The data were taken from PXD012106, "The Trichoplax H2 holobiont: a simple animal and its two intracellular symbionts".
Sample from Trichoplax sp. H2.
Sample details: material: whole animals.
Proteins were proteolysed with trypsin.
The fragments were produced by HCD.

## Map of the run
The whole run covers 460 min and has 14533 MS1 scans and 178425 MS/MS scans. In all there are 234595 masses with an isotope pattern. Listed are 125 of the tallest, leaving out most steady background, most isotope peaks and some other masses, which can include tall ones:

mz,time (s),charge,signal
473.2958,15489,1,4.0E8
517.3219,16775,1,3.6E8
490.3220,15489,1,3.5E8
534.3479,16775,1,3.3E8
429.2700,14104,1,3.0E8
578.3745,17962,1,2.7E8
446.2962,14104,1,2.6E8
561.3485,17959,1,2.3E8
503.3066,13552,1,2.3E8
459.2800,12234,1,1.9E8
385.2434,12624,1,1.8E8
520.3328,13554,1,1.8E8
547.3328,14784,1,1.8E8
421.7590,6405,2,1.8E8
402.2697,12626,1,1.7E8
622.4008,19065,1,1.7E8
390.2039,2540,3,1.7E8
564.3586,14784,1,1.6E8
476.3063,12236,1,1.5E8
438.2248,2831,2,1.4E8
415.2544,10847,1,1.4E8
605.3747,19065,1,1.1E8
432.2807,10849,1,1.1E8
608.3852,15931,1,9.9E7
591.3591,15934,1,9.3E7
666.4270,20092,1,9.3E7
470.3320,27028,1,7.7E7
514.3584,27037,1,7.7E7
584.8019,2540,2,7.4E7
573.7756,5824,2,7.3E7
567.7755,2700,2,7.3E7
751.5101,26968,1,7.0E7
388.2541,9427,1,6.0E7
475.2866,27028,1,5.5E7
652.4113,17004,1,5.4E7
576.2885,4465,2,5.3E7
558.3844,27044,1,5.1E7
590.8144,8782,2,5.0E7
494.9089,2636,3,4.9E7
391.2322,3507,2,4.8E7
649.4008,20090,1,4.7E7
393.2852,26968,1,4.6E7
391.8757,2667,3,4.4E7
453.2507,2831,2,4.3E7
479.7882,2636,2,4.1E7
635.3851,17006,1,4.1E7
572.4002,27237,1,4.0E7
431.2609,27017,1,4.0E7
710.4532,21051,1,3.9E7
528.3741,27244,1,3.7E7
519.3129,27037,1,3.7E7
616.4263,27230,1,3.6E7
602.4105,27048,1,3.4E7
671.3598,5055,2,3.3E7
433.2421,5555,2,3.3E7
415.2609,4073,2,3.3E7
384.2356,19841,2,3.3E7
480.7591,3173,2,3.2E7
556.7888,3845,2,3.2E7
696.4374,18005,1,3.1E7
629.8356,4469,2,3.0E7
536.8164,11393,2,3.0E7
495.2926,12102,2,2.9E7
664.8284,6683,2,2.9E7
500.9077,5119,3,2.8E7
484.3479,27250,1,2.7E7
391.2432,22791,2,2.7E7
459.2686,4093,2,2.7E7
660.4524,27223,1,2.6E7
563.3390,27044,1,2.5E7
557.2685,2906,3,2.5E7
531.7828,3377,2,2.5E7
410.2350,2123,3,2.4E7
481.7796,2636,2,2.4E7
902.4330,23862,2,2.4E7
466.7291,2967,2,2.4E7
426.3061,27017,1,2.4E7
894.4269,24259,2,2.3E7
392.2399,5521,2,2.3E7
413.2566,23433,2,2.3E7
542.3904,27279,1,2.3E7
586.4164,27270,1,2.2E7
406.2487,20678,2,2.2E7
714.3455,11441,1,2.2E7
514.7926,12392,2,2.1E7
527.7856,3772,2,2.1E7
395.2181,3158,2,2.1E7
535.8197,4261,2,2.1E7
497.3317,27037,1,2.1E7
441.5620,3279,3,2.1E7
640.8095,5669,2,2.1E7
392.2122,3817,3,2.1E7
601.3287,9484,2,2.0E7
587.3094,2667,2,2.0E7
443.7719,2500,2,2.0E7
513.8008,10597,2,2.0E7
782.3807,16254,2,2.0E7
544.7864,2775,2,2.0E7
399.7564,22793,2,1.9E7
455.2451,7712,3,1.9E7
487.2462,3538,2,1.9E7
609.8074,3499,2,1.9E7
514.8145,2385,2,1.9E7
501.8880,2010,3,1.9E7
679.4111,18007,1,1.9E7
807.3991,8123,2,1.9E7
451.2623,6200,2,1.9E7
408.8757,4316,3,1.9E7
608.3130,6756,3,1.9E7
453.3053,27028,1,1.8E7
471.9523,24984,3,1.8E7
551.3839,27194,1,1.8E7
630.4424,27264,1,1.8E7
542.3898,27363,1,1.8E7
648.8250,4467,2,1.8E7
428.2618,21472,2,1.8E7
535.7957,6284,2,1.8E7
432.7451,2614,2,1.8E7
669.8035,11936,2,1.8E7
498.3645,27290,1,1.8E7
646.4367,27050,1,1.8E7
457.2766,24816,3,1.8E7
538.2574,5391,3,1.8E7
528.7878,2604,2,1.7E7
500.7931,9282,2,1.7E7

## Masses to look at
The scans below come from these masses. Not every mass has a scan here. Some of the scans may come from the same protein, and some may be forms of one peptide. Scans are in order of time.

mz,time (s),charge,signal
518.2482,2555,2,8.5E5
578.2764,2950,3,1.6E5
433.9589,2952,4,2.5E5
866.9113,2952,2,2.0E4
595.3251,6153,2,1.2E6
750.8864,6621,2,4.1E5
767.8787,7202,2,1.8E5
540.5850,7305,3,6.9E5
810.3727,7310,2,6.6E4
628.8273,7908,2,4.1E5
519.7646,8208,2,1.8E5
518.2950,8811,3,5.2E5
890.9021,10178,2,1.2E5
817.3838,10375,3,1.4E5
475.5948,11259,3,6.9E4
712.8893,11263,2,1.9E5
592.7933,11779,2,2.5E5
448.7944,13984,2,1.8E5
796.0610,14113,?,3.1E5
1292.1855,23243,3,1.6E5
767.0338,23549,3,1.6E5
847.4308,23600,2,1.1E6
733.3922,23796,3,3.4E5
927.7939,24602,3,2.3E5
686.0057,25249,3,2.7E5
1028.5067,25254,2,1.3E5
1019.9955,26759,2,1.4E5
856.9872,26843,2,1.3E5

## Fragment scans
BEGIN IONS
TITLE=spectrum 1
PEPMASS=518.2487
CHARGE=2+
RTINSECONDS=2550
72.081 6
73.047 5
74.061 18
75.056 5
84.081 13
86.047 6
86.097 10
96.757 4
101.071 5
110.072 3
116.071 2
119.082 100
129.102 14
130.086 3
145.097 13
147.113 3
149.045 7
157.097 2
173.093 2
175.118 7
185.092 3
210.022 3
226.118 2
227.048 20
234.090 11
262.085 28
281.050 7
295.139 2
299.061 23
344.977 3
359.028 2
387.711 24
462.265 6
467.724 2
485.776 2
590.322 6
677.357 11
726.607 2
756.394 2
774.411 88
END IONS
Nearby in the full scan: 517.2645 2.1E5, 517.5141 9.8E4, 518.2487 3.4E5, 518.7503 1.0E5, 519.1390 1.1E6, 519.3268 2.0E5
Proposed peptide: TC[+57.0215]PSQSSLR (prob. 99%)
From: Uncharacterized protein (TRIADDRAFT_54666, B3RSN2, Trichoplax adhaerens)
Assignments:
* 774.411 = y7
* 262.085 = b2
* 387.711 = y7^2
* 74.061 = a1
* 677.357 = y6
* 234.090 = a2
* 86.097 = imm L/I
* 175.118 = y1
* 590.322 = y5
* 462.265 = y4
* 101.071 = imm Q
* 185.092 = PS internal
* 756.394 = y7-H2O
* 157.097 = PS-CO internal
* 467.724 = y8^2

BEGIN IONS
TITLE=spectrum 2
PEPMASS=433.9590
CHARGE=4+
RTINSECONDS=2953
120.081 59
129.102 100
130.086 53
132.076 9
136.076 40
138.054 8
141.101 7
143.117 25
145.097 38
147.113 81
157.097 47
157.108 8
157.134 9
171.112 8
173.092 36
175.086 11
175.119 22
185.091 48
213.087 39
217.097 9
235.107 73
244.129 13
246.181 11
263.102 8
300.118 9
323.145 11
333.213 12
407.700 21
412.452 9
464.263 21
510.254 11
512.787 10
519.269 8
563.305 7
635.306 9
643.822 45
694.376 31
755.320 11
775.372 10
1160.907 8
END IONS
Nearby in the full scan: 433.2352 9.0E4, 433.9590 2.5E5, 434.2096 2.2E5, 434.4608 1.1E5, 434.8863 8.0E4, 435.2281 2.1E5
Proposed peptide: SPDFGAGHKDGTETSVK (prob. 90%)
From: Anion exchange protein (TRIADDRAFT_54168, B3RRA8, Trichoplax adhaerens)
Assignments:
* 129.102 = y1-H2O
* 147.113 = y1
* 120.081 = imm F
* 130.086 = y1-NH3
* 185.091 = b2
* 157.097 = a2
* 643.822 = y13^2
* 333.213 = y3
* 323.145 = GAGH internal
* 246.181 = y2
* 300.118 = b3
* 635.306 = y13-NH3^2
* 563.305 = y5

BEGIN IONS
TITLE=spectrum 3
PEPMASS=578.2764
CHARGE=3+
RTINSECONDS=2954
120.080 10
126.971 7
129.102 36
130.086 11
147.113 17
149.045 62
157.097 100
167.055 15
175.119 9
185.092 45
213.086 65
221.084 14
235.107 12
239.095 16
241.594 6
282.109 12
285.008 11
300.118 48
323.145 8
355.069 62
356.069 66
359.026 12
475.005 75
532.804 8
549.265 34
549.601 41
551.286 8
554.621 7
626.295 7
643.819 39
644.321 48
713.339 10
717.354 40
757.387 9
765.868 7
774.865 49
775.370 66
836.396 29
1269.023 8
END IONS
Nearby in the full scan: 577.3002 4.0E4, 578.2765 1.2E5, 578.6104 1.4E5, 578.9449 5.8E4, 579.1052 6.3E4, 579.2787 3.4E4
The same neutral mass as scan 2, in a different charge state and at about the same time. The peaks in common include that scan's b2, b3, y1 and y13^2.
Proposed peptide: SPDFGAGHKDGTETSVK (prob. 90%)
From: Anion exchange protein (TRIADDRAFT_54168, B3RRA8, Trichoplax adhaerens)
Assignments:
* 157.097 = a2
* 775.370 = y15^2 iso1
* 774.865 = y15^2
* 300.118 = b3
* 644.321 = y13^2 iso1
* 185.092 = b2
* 549.601 = y16^3 iso1
* 717.354 = y14^2
* 643.819 = y13^2
* 129.102 = y1-H2O
* 549.265 = y16^3
* 836.396 = y8
* 147.113 = y1
* 282.109 = b3-H2O
* 130.086 = y1-NH3
* 120.080 = imm F
* 323.145 = GAGH internal
* 765.868 = y15-H2O^2

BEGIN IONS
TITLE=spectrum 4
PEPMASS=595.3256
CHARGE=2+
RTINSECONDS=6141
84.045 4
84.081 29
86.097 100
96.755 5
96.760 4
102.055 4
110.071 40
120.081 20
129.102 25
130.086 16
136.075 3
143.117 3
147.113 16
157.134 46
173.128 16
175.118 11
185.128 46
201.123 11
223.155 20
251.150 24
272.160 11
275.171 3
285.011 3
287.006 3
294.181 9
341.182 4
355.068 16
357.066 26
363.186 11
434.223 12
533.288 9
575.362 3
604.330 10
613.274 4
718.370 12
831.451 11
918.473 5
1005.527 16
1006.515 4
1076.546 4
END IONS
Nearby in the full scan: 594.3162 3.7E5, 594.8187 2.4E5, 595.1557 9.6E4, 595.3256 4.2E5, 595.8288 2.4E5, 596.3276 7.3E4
Proposed peptide: LASSLNAVASEK (prob. 99%)
From: Eukaryotic translation initiation factor 3 subunit J (TRIADDRAFT_54369, B3RRU4, Trichoplax adhaerens)
Assignments:
* 86.097 = imm L/I
* 185.128 = b2
* 157.134 = a2
* 84.081 = imm K-NH3
* 129.102 = y1-H2O
* 147.113 = y1
* 173.128 = SL-CO internal
* 1005.527 = y10
* 130.086 = y1-NH3
* 434.223 = y4
* 718.370 = y7
* 831.451 = y8
* 201.123 = SL internal
* 272.160 = b3
* 363.186 = y3
* 604.330 = y6
* 533.288 = y5
* 918.473 = y9
* 102.055 = imm E
* 1076.546 = y11
* 84.045 = imm E-H2O
* 341.182 = b4-H2O

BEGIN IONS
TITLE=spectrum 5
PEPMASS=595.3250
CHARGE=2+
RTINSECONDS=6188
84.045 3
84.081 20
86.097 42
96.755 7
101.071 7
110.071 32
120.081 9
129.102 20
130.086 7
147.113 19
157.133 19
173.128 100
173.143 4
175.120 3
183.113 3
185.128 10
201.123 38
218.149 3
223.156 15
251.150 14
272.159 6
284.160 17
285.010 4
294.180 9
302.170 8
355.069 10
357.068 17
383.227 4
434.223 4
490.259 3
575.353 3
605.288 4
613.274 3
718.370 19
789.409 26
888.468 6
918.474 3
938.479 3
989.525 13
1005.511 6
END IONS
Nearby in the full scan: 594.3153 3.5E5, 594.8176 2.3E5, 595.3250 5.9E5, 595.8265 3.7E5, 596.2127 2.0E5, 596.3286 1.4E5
Same precursor as scan 4. Shared peaks include that scan's b2, b3, y1, y4, y7, y9 and y10.
Proposed peptide: LASSLNAVASEK (prob. 90%)
From: Eukaryotic translation initiation factor 3 subunit J (TRIADDRAFT_54369, B3RRU4, Trichoplax adhaerens)
Assignments:
* 86.097 = imm L/I
* 84.081 = imm K-NH3
* 129.102 = y1-H2O
* 157.133 = a2
* 147.113 = y1
* 718.370 = y7
* 185.128 = b2
* 130.086 = y1-NH3
* 1005.511 = y10
* 272.159 = b3
* 434.223 = y4
* 84.045 = imm E-H2O
* 918.474 = y9

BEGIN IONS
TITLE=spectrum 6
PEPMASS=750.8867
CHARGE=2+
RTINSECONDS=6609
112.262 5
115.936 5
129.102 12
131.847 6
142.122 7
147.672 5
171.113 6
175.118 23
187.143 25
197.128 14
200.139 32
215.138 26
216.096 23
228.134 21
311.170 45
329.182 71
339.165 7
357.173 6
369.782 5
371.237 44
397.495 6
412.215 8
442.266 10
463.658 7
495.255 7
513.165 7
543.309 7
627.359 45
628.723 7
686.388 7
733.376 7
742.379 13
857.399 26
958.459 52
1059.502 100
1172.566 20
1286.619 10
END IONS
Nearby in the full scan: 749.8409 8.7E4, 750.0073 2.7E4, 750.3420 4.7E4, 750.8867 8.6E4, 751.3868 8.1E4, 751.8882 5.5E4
Proposed peptide: ITNLTTDDGAQPVR (prob. 99%)
From: EF-hand domain-containing protein (TRIADDRAFT_53313, B3RNW2, Trichoplax adhaerens)
Assignments:
* 1059.502 = y10
* 329.182 = b3
* 958.459 = y9
* 311.170 = b3-H2O
* 627.359 = y6
* 371.237 = y3
* 200.139 = NL-CO internal
* 857.399 = y8
* 215.138 = b2
* 187.143 = a2
* 175.118 = y1
* 216.096 = TN internal
* 228.134 = NL internal
* 197.128 = b2-H2O
* 742.379 = y7
* 1286.619 = y12
* 442.266 = b4
* 543.309 = b5

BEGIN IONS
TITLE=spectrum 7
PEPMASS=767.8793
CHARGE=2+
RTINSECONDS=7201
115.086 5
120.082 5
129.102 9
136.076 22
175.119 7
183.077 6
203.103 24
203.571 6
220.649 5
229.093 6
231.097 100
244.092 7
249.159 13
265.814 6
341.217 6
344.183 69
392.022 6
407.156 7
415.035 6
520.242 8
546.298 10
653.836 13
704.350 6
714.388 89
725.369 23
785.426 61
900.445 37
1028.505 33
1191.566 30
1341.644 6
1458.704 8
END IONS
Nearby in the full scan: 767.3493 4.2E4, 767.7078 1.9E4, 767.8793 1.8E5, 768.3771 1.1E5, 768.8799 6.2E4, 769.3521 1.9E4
Proposed peptide: TELYQDAPASGAGVR (prob. 99%)
From: Anion exchange protein (TRIADDRAFT_54168, B3RRA8, Trichoplax adhaerens)
Assignments:
* 231.097 = b2
* 714.388 = y8
* 344.183 = b3
* 785.426 = y9
* 900.445 = y10
* 1028.505 = y11
* 1191.566 = y12
* 203.103 = a2
* 136.076 = imm Y
* 546.298 = y6
* 520.242 = LYQD internal
* 407.156 = YQD internal
* 244.092 = QD internal
* 175.119 = y1

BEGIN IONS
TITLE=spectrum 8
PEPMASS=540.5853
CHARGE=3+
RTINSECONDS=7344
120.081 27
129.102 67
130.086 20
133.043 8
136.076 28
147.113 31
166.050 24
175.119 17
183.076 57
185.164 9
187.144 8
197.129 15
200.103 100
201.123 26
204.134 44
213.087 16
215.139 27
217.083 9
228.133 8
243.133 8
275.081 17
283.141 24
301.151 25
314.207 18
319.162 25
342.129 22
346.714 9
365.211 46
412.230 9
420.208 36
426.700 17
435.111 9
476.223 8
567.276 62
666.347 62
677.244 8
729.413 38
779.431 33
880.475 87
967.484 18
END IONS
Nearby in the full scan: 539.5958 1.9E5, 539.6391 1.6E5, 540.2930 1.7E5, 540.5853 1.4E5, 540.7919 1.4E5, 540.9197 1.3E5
Proposed peptide: NC[+57.0215]C[+57.0215]LEVDPDEIKK (prob. 90%)
From: Eukaryotic translation initiation factor 3 subunit J (TRIADDRAFT_54369, B3RRU4, Trichoplax adhaerens)
Assignments:
* 129.102 = y1-H2O
* 365.211 = y6^2
* 729.413 = y6
* 147.113 = y1
* 130.086 = y1-NH3
* 275.081 = b2
* 435.111 = b3
* 133.043 = imm C(cam)
* 677.244 = b5
Probable second peptide in the scan: AQTLVFTDGK/2 at m/z 540.29, with b2 200.103, y2 204.134, b3 301.151, y3 319.162, y4 420.208, y5 567.276, y6 666.347, y7 779.431, y8 880.475

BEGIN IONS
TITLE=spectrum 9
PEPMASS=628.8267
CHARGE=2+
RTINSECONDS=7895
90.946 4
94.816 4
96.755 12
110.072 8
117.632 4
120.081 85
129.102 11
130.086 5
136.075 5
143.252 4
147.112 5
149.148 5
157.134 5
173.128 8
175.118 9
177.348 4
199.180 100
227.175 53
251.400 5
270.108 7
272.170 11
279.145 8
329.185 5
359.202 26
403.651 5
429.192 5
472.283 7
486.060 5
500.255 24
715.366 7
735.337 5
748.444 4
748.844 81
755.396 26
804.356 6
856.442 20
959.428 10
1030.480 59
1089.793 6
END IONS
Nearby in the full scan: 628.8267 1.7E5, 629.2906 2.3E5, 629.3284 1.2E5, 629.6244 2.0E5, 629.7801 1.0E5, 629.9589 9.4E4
Proposed peptide: ILADENELSPR (prob. 99%)
From: Anion exchange protein (TRIADDRAFT_54168, B3RRA8, Trichoplax adhaerens)
Assignments:
* 199.180 = a2
* 1030.480 = y9
* 227.175 = b2
* 359.202 = y3
* 272.170 = y2
* 959.428 = y8
* 175.118 = y1
* 715.366 = y6
* 472.283 = y4

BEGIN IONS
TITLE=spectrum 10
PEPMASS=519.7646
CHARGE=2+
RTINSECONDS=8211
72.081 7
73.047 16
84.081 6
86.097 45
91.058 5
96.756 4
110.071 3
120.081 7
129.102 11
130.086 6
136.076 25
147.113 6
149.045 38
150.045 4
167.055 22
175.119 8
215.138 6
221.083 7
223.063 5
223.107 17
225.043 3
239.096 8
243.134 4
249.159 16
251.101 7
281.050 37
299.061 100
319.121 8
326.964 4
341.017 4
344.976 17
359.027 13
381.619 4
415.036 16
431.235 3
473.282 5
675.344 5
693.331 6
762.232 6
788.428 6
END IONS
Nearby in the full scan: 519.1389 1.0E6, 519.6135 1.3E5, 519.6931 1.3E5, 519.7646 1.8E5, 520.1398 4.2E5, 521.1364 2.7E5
Proposed peptide: SYLSDIANR (prob. 99%)
From: EF-hand domain-containing protein (TRIADDRAFT_53313, B3RNW2, Trichoplax adhaerens)
Assignments:
* 86.097 = imm L/I
* 136.076 = imm Y
* 223.107 = a2
* 175.119 = y1
* 251.101 = b2
* 788.428 = y7
* 675.344 = y6
* 473.282 = y4

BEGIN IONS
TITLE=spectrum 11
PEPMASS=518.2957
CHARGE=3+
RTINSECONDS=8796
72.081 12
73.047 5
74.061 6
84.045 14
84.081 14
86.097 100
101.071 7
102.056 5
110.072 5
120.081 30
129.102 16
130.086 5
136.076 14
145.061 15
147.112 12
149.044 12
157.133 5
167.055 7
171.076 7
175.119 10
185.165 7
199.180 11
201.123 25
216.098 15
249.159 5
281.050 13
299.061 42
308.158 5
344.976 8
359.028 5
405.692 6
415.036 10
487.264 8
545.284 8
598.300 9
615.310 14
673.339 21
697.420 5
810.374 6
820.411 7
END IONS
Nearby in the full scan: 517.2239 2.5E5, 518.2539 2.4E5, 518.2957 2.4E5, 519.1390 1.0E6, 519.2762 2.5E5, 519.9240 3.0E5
Proposed peptide: KGPSLTIQIPQENK (prob. 60%)
From: Anion exchange protein (TRIADDRAFT_54168, B3RRA8, Trichoplax adhaerens), if the peptide is right
Assignments:
* 86.097 = imm L/I
* 129.102 = y1-H2O
* 84.045 = imm E-H2O
* 615.310 = y5
* 84.081 = imm K-NH3
* 147.112 = y1
* 101.071 = imm Q
* 74.061 = y1^2
* 102.056 = imm E
* 697.420 = b7
* 130.086 = y1-NH3
* 308.158 = y5^2

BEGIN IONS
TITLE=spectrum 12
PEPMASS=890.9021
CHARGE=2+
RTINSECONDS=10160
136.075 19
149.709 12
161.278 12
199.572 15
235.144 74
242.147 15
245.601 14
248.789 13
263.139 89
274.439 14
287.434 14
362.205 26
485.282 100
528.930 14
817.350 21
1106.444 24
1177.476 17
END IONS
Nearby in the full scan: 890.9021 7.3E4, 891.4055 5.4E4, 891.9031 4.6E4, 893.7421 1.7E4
Proposed peptide: YVVLEAC[+57.0215]EGC[+57.0215]DPVNR (prob. 90%)
From: Prolyl endopeptidase (TRIADDRAFT_37989, B3S212, Trichoplax adhaerens)
Assignments:
* 485.282 = y4
* 263.139 = b2
* 235.144 = a2
* 362.205 = b3
* 1106.444 = y9
* 817.350 = y7
* 136.075 = imm Y
* 1177.476 = y10

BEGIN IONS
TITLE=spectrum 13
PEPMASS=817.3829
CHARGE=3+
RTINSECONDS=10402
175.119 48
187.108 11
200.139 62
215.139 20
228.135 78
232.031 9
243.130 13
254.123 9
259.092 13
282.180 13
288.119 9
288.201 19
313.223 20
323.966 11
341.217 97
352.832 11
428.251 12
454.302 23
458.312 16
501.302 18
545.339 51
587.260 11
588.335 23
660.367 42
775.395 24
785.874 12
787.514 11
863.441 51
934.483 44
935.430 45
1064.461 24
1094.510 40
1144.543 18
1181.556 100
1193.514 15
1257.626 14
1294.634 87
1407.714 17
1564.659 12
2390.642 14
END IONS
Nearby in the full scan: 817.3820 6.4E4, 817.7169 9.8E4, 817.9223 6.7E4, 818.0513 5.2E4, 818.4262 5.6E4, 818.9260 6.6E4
Proposed peptide: SVTNLDKQEEIEEC[+57.0215]DDSGILR (prob. 99%)
From: Anion exchange protein (TRIADDRAFT_54168, B3RRA8, Trichoplax adhaerens)
Assignments:
* 545.339 = y5
* 175.119 = y1
* 935.430 = y8
* 660.367 = y6
* 775.395 = y7
* 1064.461 = y9
* 288.201 = y2
* 1144.543 = b10
* 458.312 = y4
* 1193.514 = y10
* 1257.626 = b11
* 428.251 = VTNL internal
* 1564.659 = y13
* 187.108 = b2

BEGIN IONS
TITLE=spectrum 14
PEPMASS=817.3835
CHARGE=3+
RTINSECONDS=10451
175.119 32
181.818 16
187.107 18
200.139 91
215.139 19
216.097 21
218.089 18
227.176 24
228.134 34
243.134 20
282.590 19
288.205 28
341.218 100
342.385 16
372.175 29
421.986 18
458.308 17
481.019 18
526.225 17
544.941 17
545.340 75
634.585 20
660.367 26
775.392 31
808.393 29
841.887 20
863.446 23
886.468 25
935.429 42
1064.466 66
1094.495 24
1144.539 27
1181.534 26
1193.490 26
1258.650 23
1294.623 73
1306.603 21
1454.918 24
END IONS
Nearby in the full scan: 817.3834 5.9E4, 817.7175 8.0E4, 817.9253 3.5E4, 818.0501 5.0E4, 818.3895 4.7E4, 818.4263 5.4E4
The same precursor as scan 13. Recurring here: scan 13's y2, y4, y5, y6, y7, y8, y9 and y10.
Proposed peptide: SVTNLDKQEEIEEC[+57.0215]DDSGILR (prob. 99%)
From: Anion exchange protein (TRIADDRAFT_54168, B3RRA8, Trichoplax adhaerens)
Assignments:
* 545.340 = y5
* 1064.466 = y9
* 935.429 = y8
* 175.119 = y1
* 775.392 = y7
* 372.175 = EEI internal
* 288.205 = y2
* 1144.539 = b10
* 1193.490 = y10
* 660.367 = y6
* 886.468 = b8
* 1306.603 = y11
* 187.107 = b2
* 458.308 = y4

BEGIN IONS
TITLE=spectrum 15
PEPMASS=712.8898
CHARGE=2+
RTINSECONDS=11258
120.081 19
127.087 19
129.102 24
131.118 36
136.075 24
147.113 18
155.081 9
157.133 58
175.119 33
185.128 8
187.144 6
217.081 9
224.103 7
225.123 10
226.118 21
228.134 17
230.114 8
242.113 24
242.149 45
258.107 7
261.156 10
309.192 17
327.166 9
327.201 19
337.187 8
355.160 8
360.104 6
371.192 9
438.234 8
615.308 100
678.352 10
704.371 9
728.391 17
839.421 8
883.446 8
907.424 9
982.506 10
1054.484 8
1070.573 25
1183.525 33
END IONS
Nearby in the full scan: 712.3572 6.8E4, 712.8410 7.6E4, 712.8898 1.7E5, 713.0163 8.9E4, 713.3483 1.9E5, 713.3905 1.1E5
Proposed peptide: GPSLTIQIPQENK (prob. 99%)
From: Anion exchange protein (TRIADDRAFT_54168, B3RRA8, Trichoplax adhaerens)
Assignments:
* 615.308 = y5
* 1070.573 = y9
* 242.113 = b3
* 129.102 = y1-H2O
* 127.087 = a2
* 147.113 = y1
* 728.391 = y6
* 261.156 = y2
* 704.371 = p-NH3^2
* 155.081 = b2
* 839.421 = y7-NH3
* 337.187 = b4-H2O
* 438.234 = b5-H2O
* 355.160 = PQE internal
* 224.103 = b3-H2O
Probable second peptide in the scan: LQEFNDNFIER/2 at m/z 712.84, with y1 175.119, b2 242.149, b3 371.192, y5 678.352, y7 907.424, y8 1054.484

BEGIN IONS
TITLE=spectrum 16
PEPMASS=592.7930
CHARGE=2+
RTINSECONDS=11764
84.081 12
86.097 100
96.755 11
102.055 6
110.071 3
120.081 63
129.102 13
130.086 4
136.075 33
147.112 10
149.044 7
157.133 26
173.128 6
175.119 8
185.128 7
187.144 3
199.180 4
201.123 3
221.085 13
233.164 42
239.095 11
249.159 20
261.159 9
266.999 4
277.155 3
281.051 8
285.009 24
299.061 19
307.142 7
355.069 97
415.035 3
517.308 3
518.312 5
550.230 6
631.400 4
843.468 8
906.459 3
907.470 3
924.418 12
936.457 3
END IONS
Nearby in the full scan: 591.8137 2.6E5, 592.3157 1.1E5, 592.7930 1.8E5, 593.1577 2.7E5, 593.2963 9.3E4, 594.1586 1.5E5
Proposed peptide: LFGGFINEC[+57.0215]K (prob. 90%)
From: Anion exchange protein (TRIADDRAFT_54168, B3RRA8, Trichoplax adhaerens)
Assignments:
* 86.097 = imm L/I
* 120.081 = imm F
* 233.164 = a2
* 129.102 = y1-H2O
* 924.418 = y8
* 84.081 = imm K-NH3
* 147.112 = y1
* 261.159 = b2
* 307.142 = y2
* 102.055 = imm E
* 550.230 = y4
* 130.086 = y1-NH3

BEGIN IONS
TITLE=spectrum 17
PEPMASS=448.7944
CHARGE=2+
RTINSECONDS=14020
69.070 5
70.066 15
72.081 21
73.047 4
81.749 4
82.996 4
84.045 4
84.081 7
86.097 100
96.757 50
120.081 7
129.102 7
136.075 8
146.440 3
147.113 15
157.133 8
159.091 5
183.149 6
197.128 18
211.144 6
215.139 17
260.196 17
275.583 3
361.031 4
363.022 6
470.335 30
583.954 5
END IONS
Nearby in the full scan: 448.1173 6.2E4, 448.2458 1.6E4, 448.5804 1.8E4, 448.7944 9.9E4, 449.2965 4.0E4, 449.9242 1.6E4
Proposed peptide: EIAIPILK (prob. 90%)
From: EF-hand domain-containing protein (TRIADDRAFT_53313, B3RNW2, Trichoplax adhaerens)
Assignments:
* 86.097 = imm L/I
* 470.335 = y4
* 215.139 = a2
* 260.196 = y2
* 147.113 = y1
* 70.066 = imm P
* 129.102 = y1-H2O
* 84.081 = imm K-NH3
* 183.149 = IP-CO internal
* 211.144 = IP internal
* 84.045 = imm E-H2O

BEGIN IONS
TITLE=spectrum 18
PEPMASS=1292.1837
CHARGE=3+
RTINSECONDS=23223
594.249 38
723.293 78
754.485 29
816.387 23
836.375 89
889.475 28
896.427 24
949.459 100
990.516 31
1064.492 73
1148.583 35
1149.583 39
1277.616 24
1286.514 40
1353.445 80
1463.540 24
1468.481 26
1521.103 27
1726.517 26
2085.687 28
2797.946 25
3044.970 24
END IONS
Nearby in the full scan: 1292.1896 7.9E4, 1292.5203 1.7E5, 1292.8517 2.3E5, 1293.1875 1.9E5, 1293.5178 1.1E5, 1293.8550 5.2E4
Proposed peptide: unidentified

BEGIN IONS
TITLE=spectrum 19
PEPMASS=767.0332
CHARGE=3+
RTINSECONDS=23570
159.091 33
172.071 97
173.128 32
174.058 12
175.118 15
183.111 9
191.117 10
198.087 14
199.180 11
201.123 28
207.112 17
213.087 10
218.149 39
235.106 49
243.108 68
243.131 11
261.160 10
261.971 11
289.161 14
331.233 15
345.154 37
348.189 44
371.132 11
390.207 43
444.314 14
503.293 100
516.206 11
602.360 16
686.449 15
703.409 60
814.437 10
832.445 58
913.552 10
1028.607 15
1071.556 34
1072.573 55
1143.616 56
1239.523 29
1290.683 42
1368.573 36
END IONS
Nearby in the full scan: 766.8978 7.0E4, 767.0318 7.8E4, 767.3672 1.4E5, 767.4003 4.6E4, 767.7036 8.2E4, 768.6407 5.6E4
Proposed peptide: [+42.0106]-MDNLLHQDTEEVETVLTNR (prob. 99%)
From: EF-hand domain-containing protein (TRIADDRAFT_53313, B3RNW2, Trichoplax adhaerens)
Assignments:
* 503.293 = y4
* 703.409 = y6
* 832.445 = y7
* 390.207 = y3
* 1368.573 = b11
* 1239.523 = b10
* 602.360 = y5
* 175.118 = y1
* 289.161 = y2
* 174.058 = b1
* 516.206 = b4
* 814.437 = y7-H2O

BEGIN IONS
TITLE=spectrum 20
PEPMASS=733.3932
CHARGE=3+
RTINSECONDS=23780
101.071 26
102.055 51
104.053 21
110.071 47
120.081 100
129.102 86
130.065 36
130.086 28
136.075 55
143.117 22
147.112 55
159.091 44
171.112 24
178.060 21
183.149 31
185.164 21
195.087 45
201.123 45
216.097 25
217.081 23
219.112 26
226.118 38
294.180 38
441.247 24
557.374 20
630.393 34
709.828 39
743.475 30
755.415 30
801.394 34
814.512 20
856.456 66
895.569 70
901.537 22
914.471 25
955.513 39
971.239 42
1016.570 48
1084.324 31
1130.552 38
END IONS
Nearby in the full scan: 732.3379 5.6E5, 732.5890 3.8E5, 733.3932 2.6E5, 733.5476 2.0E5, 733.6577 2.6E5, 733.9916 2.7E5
Proposed peptide: TDLKDIDISELVTSQVFFK (prob. 99%)
From: Prolyl endopeptidase (TRIADDRAFT_37989, B3S212, Trichoplax adhaerens)
Assignments:
* 120.081 = imm F
* 129.102 = y1-H2O
* 856.456 = y7
* 147.112 = y1
* 102.055 = imm E
* 955.513 = y8
* 1130.552 = b10
* 294.180 = y2
* 801.394 = b7
* 130.086 = y1-NH3
* 101.071 = imm Q
* 914.471 = b8
* 441.247 = y3
* 217.081 = b2

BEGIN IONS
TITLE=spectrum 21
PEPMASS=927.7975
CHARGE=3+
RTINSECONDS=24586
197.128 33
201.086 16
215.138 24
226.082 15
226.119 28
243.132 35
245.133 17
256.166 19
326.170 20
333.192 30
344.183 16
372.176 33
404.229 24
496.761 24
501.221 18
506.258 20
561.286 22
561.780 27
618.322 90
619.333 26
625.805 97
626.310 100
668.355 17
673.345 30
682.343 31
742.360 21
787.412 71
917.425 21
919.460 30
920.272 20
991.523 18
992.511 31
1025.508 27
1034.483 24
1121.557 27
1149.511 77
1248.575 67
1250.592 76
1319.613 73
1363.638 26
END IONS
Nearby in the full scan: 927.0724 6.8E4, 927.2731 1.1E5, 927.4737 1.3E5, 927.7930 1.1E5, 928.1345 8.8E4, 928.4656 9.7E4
Proposed peptide: TPHPVFAELEELVAVDDSGEELAWK (prob. 90%)
From: Anion exchange protein (TRIADDRAFT_54168, B3RRA8, Trichoplax adhaerens)
Assignments:
* 626.310 = b11^2 iso1
* 625.805 = b11^2
* 1149.511 = y10
* 1250.592 = b11
* 1319.613 = y12
* 1248.575 = y11
* 243.132 = EL internal
* 197.128 = PV internal
* 372.176 = ELE internal
* 992.511 = b9
* 682.343 = b12^2
* 673.345 = b12-H2O^2
* 919.460 = y8
* 333.192 = y2
* 1121.557 = b10
* 496.761 = b9^2
* 404.229 = y3
* 215.138 = EL-CO internal
* 1034.483 = y9
* 561.286 = b10^2
* 501.221 = ELEE internal
* 201.086 = AE internal

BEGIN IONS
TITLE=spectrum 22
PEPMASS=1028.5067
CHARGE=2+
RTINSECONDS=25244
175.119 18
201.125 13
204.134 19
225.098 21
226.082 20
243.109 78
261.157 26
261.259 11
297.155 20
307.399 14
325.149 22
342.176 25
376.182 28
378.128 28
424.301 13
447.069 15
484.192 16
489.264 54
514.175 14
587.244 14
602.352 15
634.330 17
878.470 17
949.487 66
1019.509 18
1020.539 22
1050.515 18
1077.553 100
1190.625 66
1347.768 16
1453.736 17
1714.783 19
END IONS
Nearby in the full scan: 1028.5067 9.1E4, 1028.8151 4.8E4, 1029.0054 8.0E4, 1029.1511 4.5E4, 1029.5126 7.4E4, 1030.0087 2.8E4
Proposed peptide: QNVFDDFIGAAEFLIDNK (prob. 99%)
From: Prolyl endopeptidase (TRIADDRAFT_37989, B3S212, Trichoplax adhaerens)
Assignments:
* 1077.553 = y10
* 243.109 = b2
* 1190.625 = y11
* 949.487 = y8
* 489.264 = y4
* 378.128 = FDD internal
* 376.182 = y3
* 261.157 = y2
* 342.176 = b3
* 1020.539 = y9
* 325.149 = b3-NH3
* 225.098 = b2-H2O
* 226.082 = b2-NH3
* 1019.509 = p-H2O^2
* 878.470 = y7
* 602.352 = y5
* 587.244 = b5-NH3

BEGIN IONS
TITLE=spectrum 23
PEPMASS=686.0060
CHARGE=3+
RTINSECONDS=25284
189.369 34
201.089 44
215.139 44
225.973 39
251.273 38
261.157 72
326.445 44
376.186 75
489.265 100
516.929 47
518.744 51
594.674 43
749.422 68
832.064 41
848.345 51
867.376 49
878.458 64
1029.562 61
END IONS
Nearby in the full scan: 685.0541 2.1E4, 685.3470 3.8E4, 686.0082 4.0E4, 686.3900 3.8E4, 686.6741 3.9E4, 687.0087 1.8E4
Same neutral mass as scan 22, in a different charge state. Recurring here: that scan's y2, y3, y4 and y7.
Proposed peptide: QNVFDDFIGAAEFLIDNK (prob. 90%)
From: Prolyl endopeptidase (TRIADDRAFT_37989, B3S212, Trichoplax adhaerens)
Assignments:
* 489.265 = y4
* 376.186 = y3
* 261.157 = y2
* 749.422 = y6
* 878.458 = y7
* 848.345 = b7-H2O
* 201.089 = AE internal

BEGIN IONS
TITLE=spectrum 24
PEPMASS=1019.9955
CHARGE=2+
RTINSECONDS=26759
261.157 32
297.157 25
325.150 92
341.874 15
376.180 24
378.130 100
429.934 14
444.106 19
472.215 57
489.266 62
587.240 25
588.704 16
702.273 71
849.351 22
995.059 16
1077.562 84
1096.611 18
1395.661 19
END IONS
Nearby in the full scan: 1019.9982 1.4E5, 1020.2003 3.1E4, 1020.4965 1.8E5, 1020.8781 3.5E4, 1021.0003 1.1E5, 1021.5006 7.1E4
Against scan 23, this peptide measures about 17.02 Da lighter. Shared peaks include that scan's y2, y3 and y4.
Proposed peptide: [-17.0265]-QNVFDDFIGAAEFLIDNK (prob. 99%)
From: Prolyl endopeptidase (TRIADDRAFT_37989, B3S212, Trichoplax adhaerens)
Assignments:
* 378.130 = FDD internal
* 325.150 = b3
* 1077.562 = y10
* 702.273 = b6
* 489.266 = y4
* 472.215 = b4
* 261.157 = y2
* 297.157 = a3
* 587.240 = b5
* 376.180 = y3
* 849.351 = b7

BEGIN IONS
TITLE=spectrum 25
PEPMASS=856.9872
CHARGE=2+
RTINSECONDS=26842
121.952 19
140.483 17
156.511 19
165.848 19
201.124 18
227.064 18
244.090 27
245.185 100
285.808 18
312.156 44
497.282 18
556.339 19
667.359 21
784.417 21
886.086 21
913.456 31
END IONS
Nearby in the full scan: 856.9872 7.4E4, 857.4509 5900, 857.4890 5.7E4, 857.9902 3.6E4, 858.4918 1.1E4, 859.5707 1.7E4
Proposed peptide: DQGGSLLLEIIESILL (prob. 90%)
From: MPN domain-containing protein (TRIADDRAFT_54406, B3RRY1, Trichoplax adhaerens)
Assignments:
* 245.185 = y2
* 913.456 = b9
* 244.090 = b2
* 784.417 = b8
* 556.339 = y5-H2O
* 201.124 = SL internal
* 227.064 = b2-NH3

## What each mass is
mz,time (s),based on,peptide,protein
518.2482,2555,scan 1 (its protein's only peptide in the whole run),TC[+57.0215]PSQSSLR,Uncharacterized protein (B3RSN2) (rests on one peptide)
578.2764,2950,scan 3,SPDFGAGHKDGTETSVK,Anion exchange protein (B3RRA8)
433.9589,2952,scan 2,SPDFGAGHKDGTETSVK,Anion exchange protein (B3RRA8)
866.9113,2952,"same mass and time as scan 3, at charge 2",SPDFGAGHKDGTETSVK,Anion exchange protein (B3RRA8)
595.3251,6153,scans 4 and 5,LASSLNAVASEK,Eukaryotic translation initiation factor 3 subunit J (B3RRU4)
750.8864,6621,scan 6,ITNLTTDDGAQPVR,EF-hand domain-containing protein (B3RNW2)
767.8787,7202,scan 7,TELYQDAPASGAGVR,Anion exchange protein (B3RRA8)
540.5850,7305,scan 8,NC[+57.0215]C[+57.0215]LEVDPDEIKK,Eukaryotic translation initiation factor 3 subunit J (B3RRU4)
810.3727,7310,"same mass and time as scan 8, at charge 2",NC[+57.0215]C[+57.0215]LEVDPDEIKK,Eukaryotic translation initiation factor 3 subunit J (B3RRU4)
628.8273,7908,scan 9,ILADENELSPR,Anion exchange protein (B3RRA8)
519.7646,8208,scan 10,SYLSDIANR,EF-hand domain-containing protein (B3RNW2)
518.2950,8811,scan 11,KGPSLTIQIPQENK (uncertain),"Anion exchange protein (B3RRA8), if the peptide is right"
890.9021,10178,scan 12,YVVLEAC[+57.0215]EGC[+57.0215]DPVNR,Prolyl endopeptidase (B3S212)
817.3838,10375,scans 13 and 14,SVTNLDKQEEIEEC[+57.0215]DDSGILR,Anion exchange protein (B3RRA8)
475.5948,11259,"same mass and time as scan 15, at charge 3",GPSLTIQIPQENK,Anion exchange protein (B3RRA8)
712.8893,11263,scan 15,GPSLTIQIPQENK,Anion exchange protein (B3RRA8)
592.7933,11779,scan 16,LFGGFINEC[+57.0215]K,Anion exchange protein (B3RRA8)
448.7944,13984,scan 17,EIAIPILK,EF-hand domain-containing protein (B3RNW2)
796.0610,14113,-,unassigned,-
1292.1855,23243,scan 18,unassigned,-
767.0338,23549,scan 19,[+42.0106]-MDNLLHQDTEEVETVLTNR,EF-hand domain-containing protein (B3RNW2)
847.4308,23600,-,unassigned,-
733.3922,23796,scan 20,TDLKDIDISELVTSQVFFK,Prolyl endopeptidase (B3S212)
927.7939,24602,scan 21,TPHPVFAELEELVAVDDSGEELAWK,Anion exchange protein (B3RRA8)
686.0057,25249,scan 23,QNVFDDFIGAAEFLIDNK,Prolyl endopeptidase (B3S212)
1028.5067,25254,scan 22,QNVFDDFIGAAEFLIDNK,Prolyl endopeptidase (B3S212)
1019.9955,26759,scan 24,[-17.0265]-QNVFDDFIGAAEFLIDNK,Prolyl endopeptidase (B3S212)
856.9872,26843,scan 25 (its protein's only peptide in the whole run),DQGGSLLLEIIESILL,MPN domain-containing protein (B3RRY1) (rests on one peptide)

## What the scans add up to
- Scans 2, 3, 7, 9, 13, 14, 15, 16 and 21: 7 peptides of Anion exchange protein (TRIADDRAFT_54168, B3RRA8, Trichoplax adhaerens). These scans cover residues 91-103, 108-132, 211-225, 309-329, 461-471, 492-501 and 1042-1058 of its 1064 residues. Scan 11 may belong here too.
- Scans 4, 5 and 8: 2 peptides of Eukaryotic translation initiation factor 3 subunit J (TRIADDRAFT_54369, B3RRU4, Trichoplax adhaerens). These scans cover residues 164-188 of its 225 residues.
- Scans 6, 10, 17 and 19: 4 peptides of EF-hand domain-containing protein (TRIADDRAFT_53313, B3RNW2, Trichoplax adhaerens). These scans cover residues 1-19, 150-157, 264-277 and 497-505 of its 534 residues.
- Scans 12, 20, 22, 23 and 24: 3 peptides of Prolyl endopeptidase (TRIADDRAFT_37989, B3S212, Trichoplax adhaerens). These scans cover residues 253-267, 432-450 and 531-548 of its 723 residues.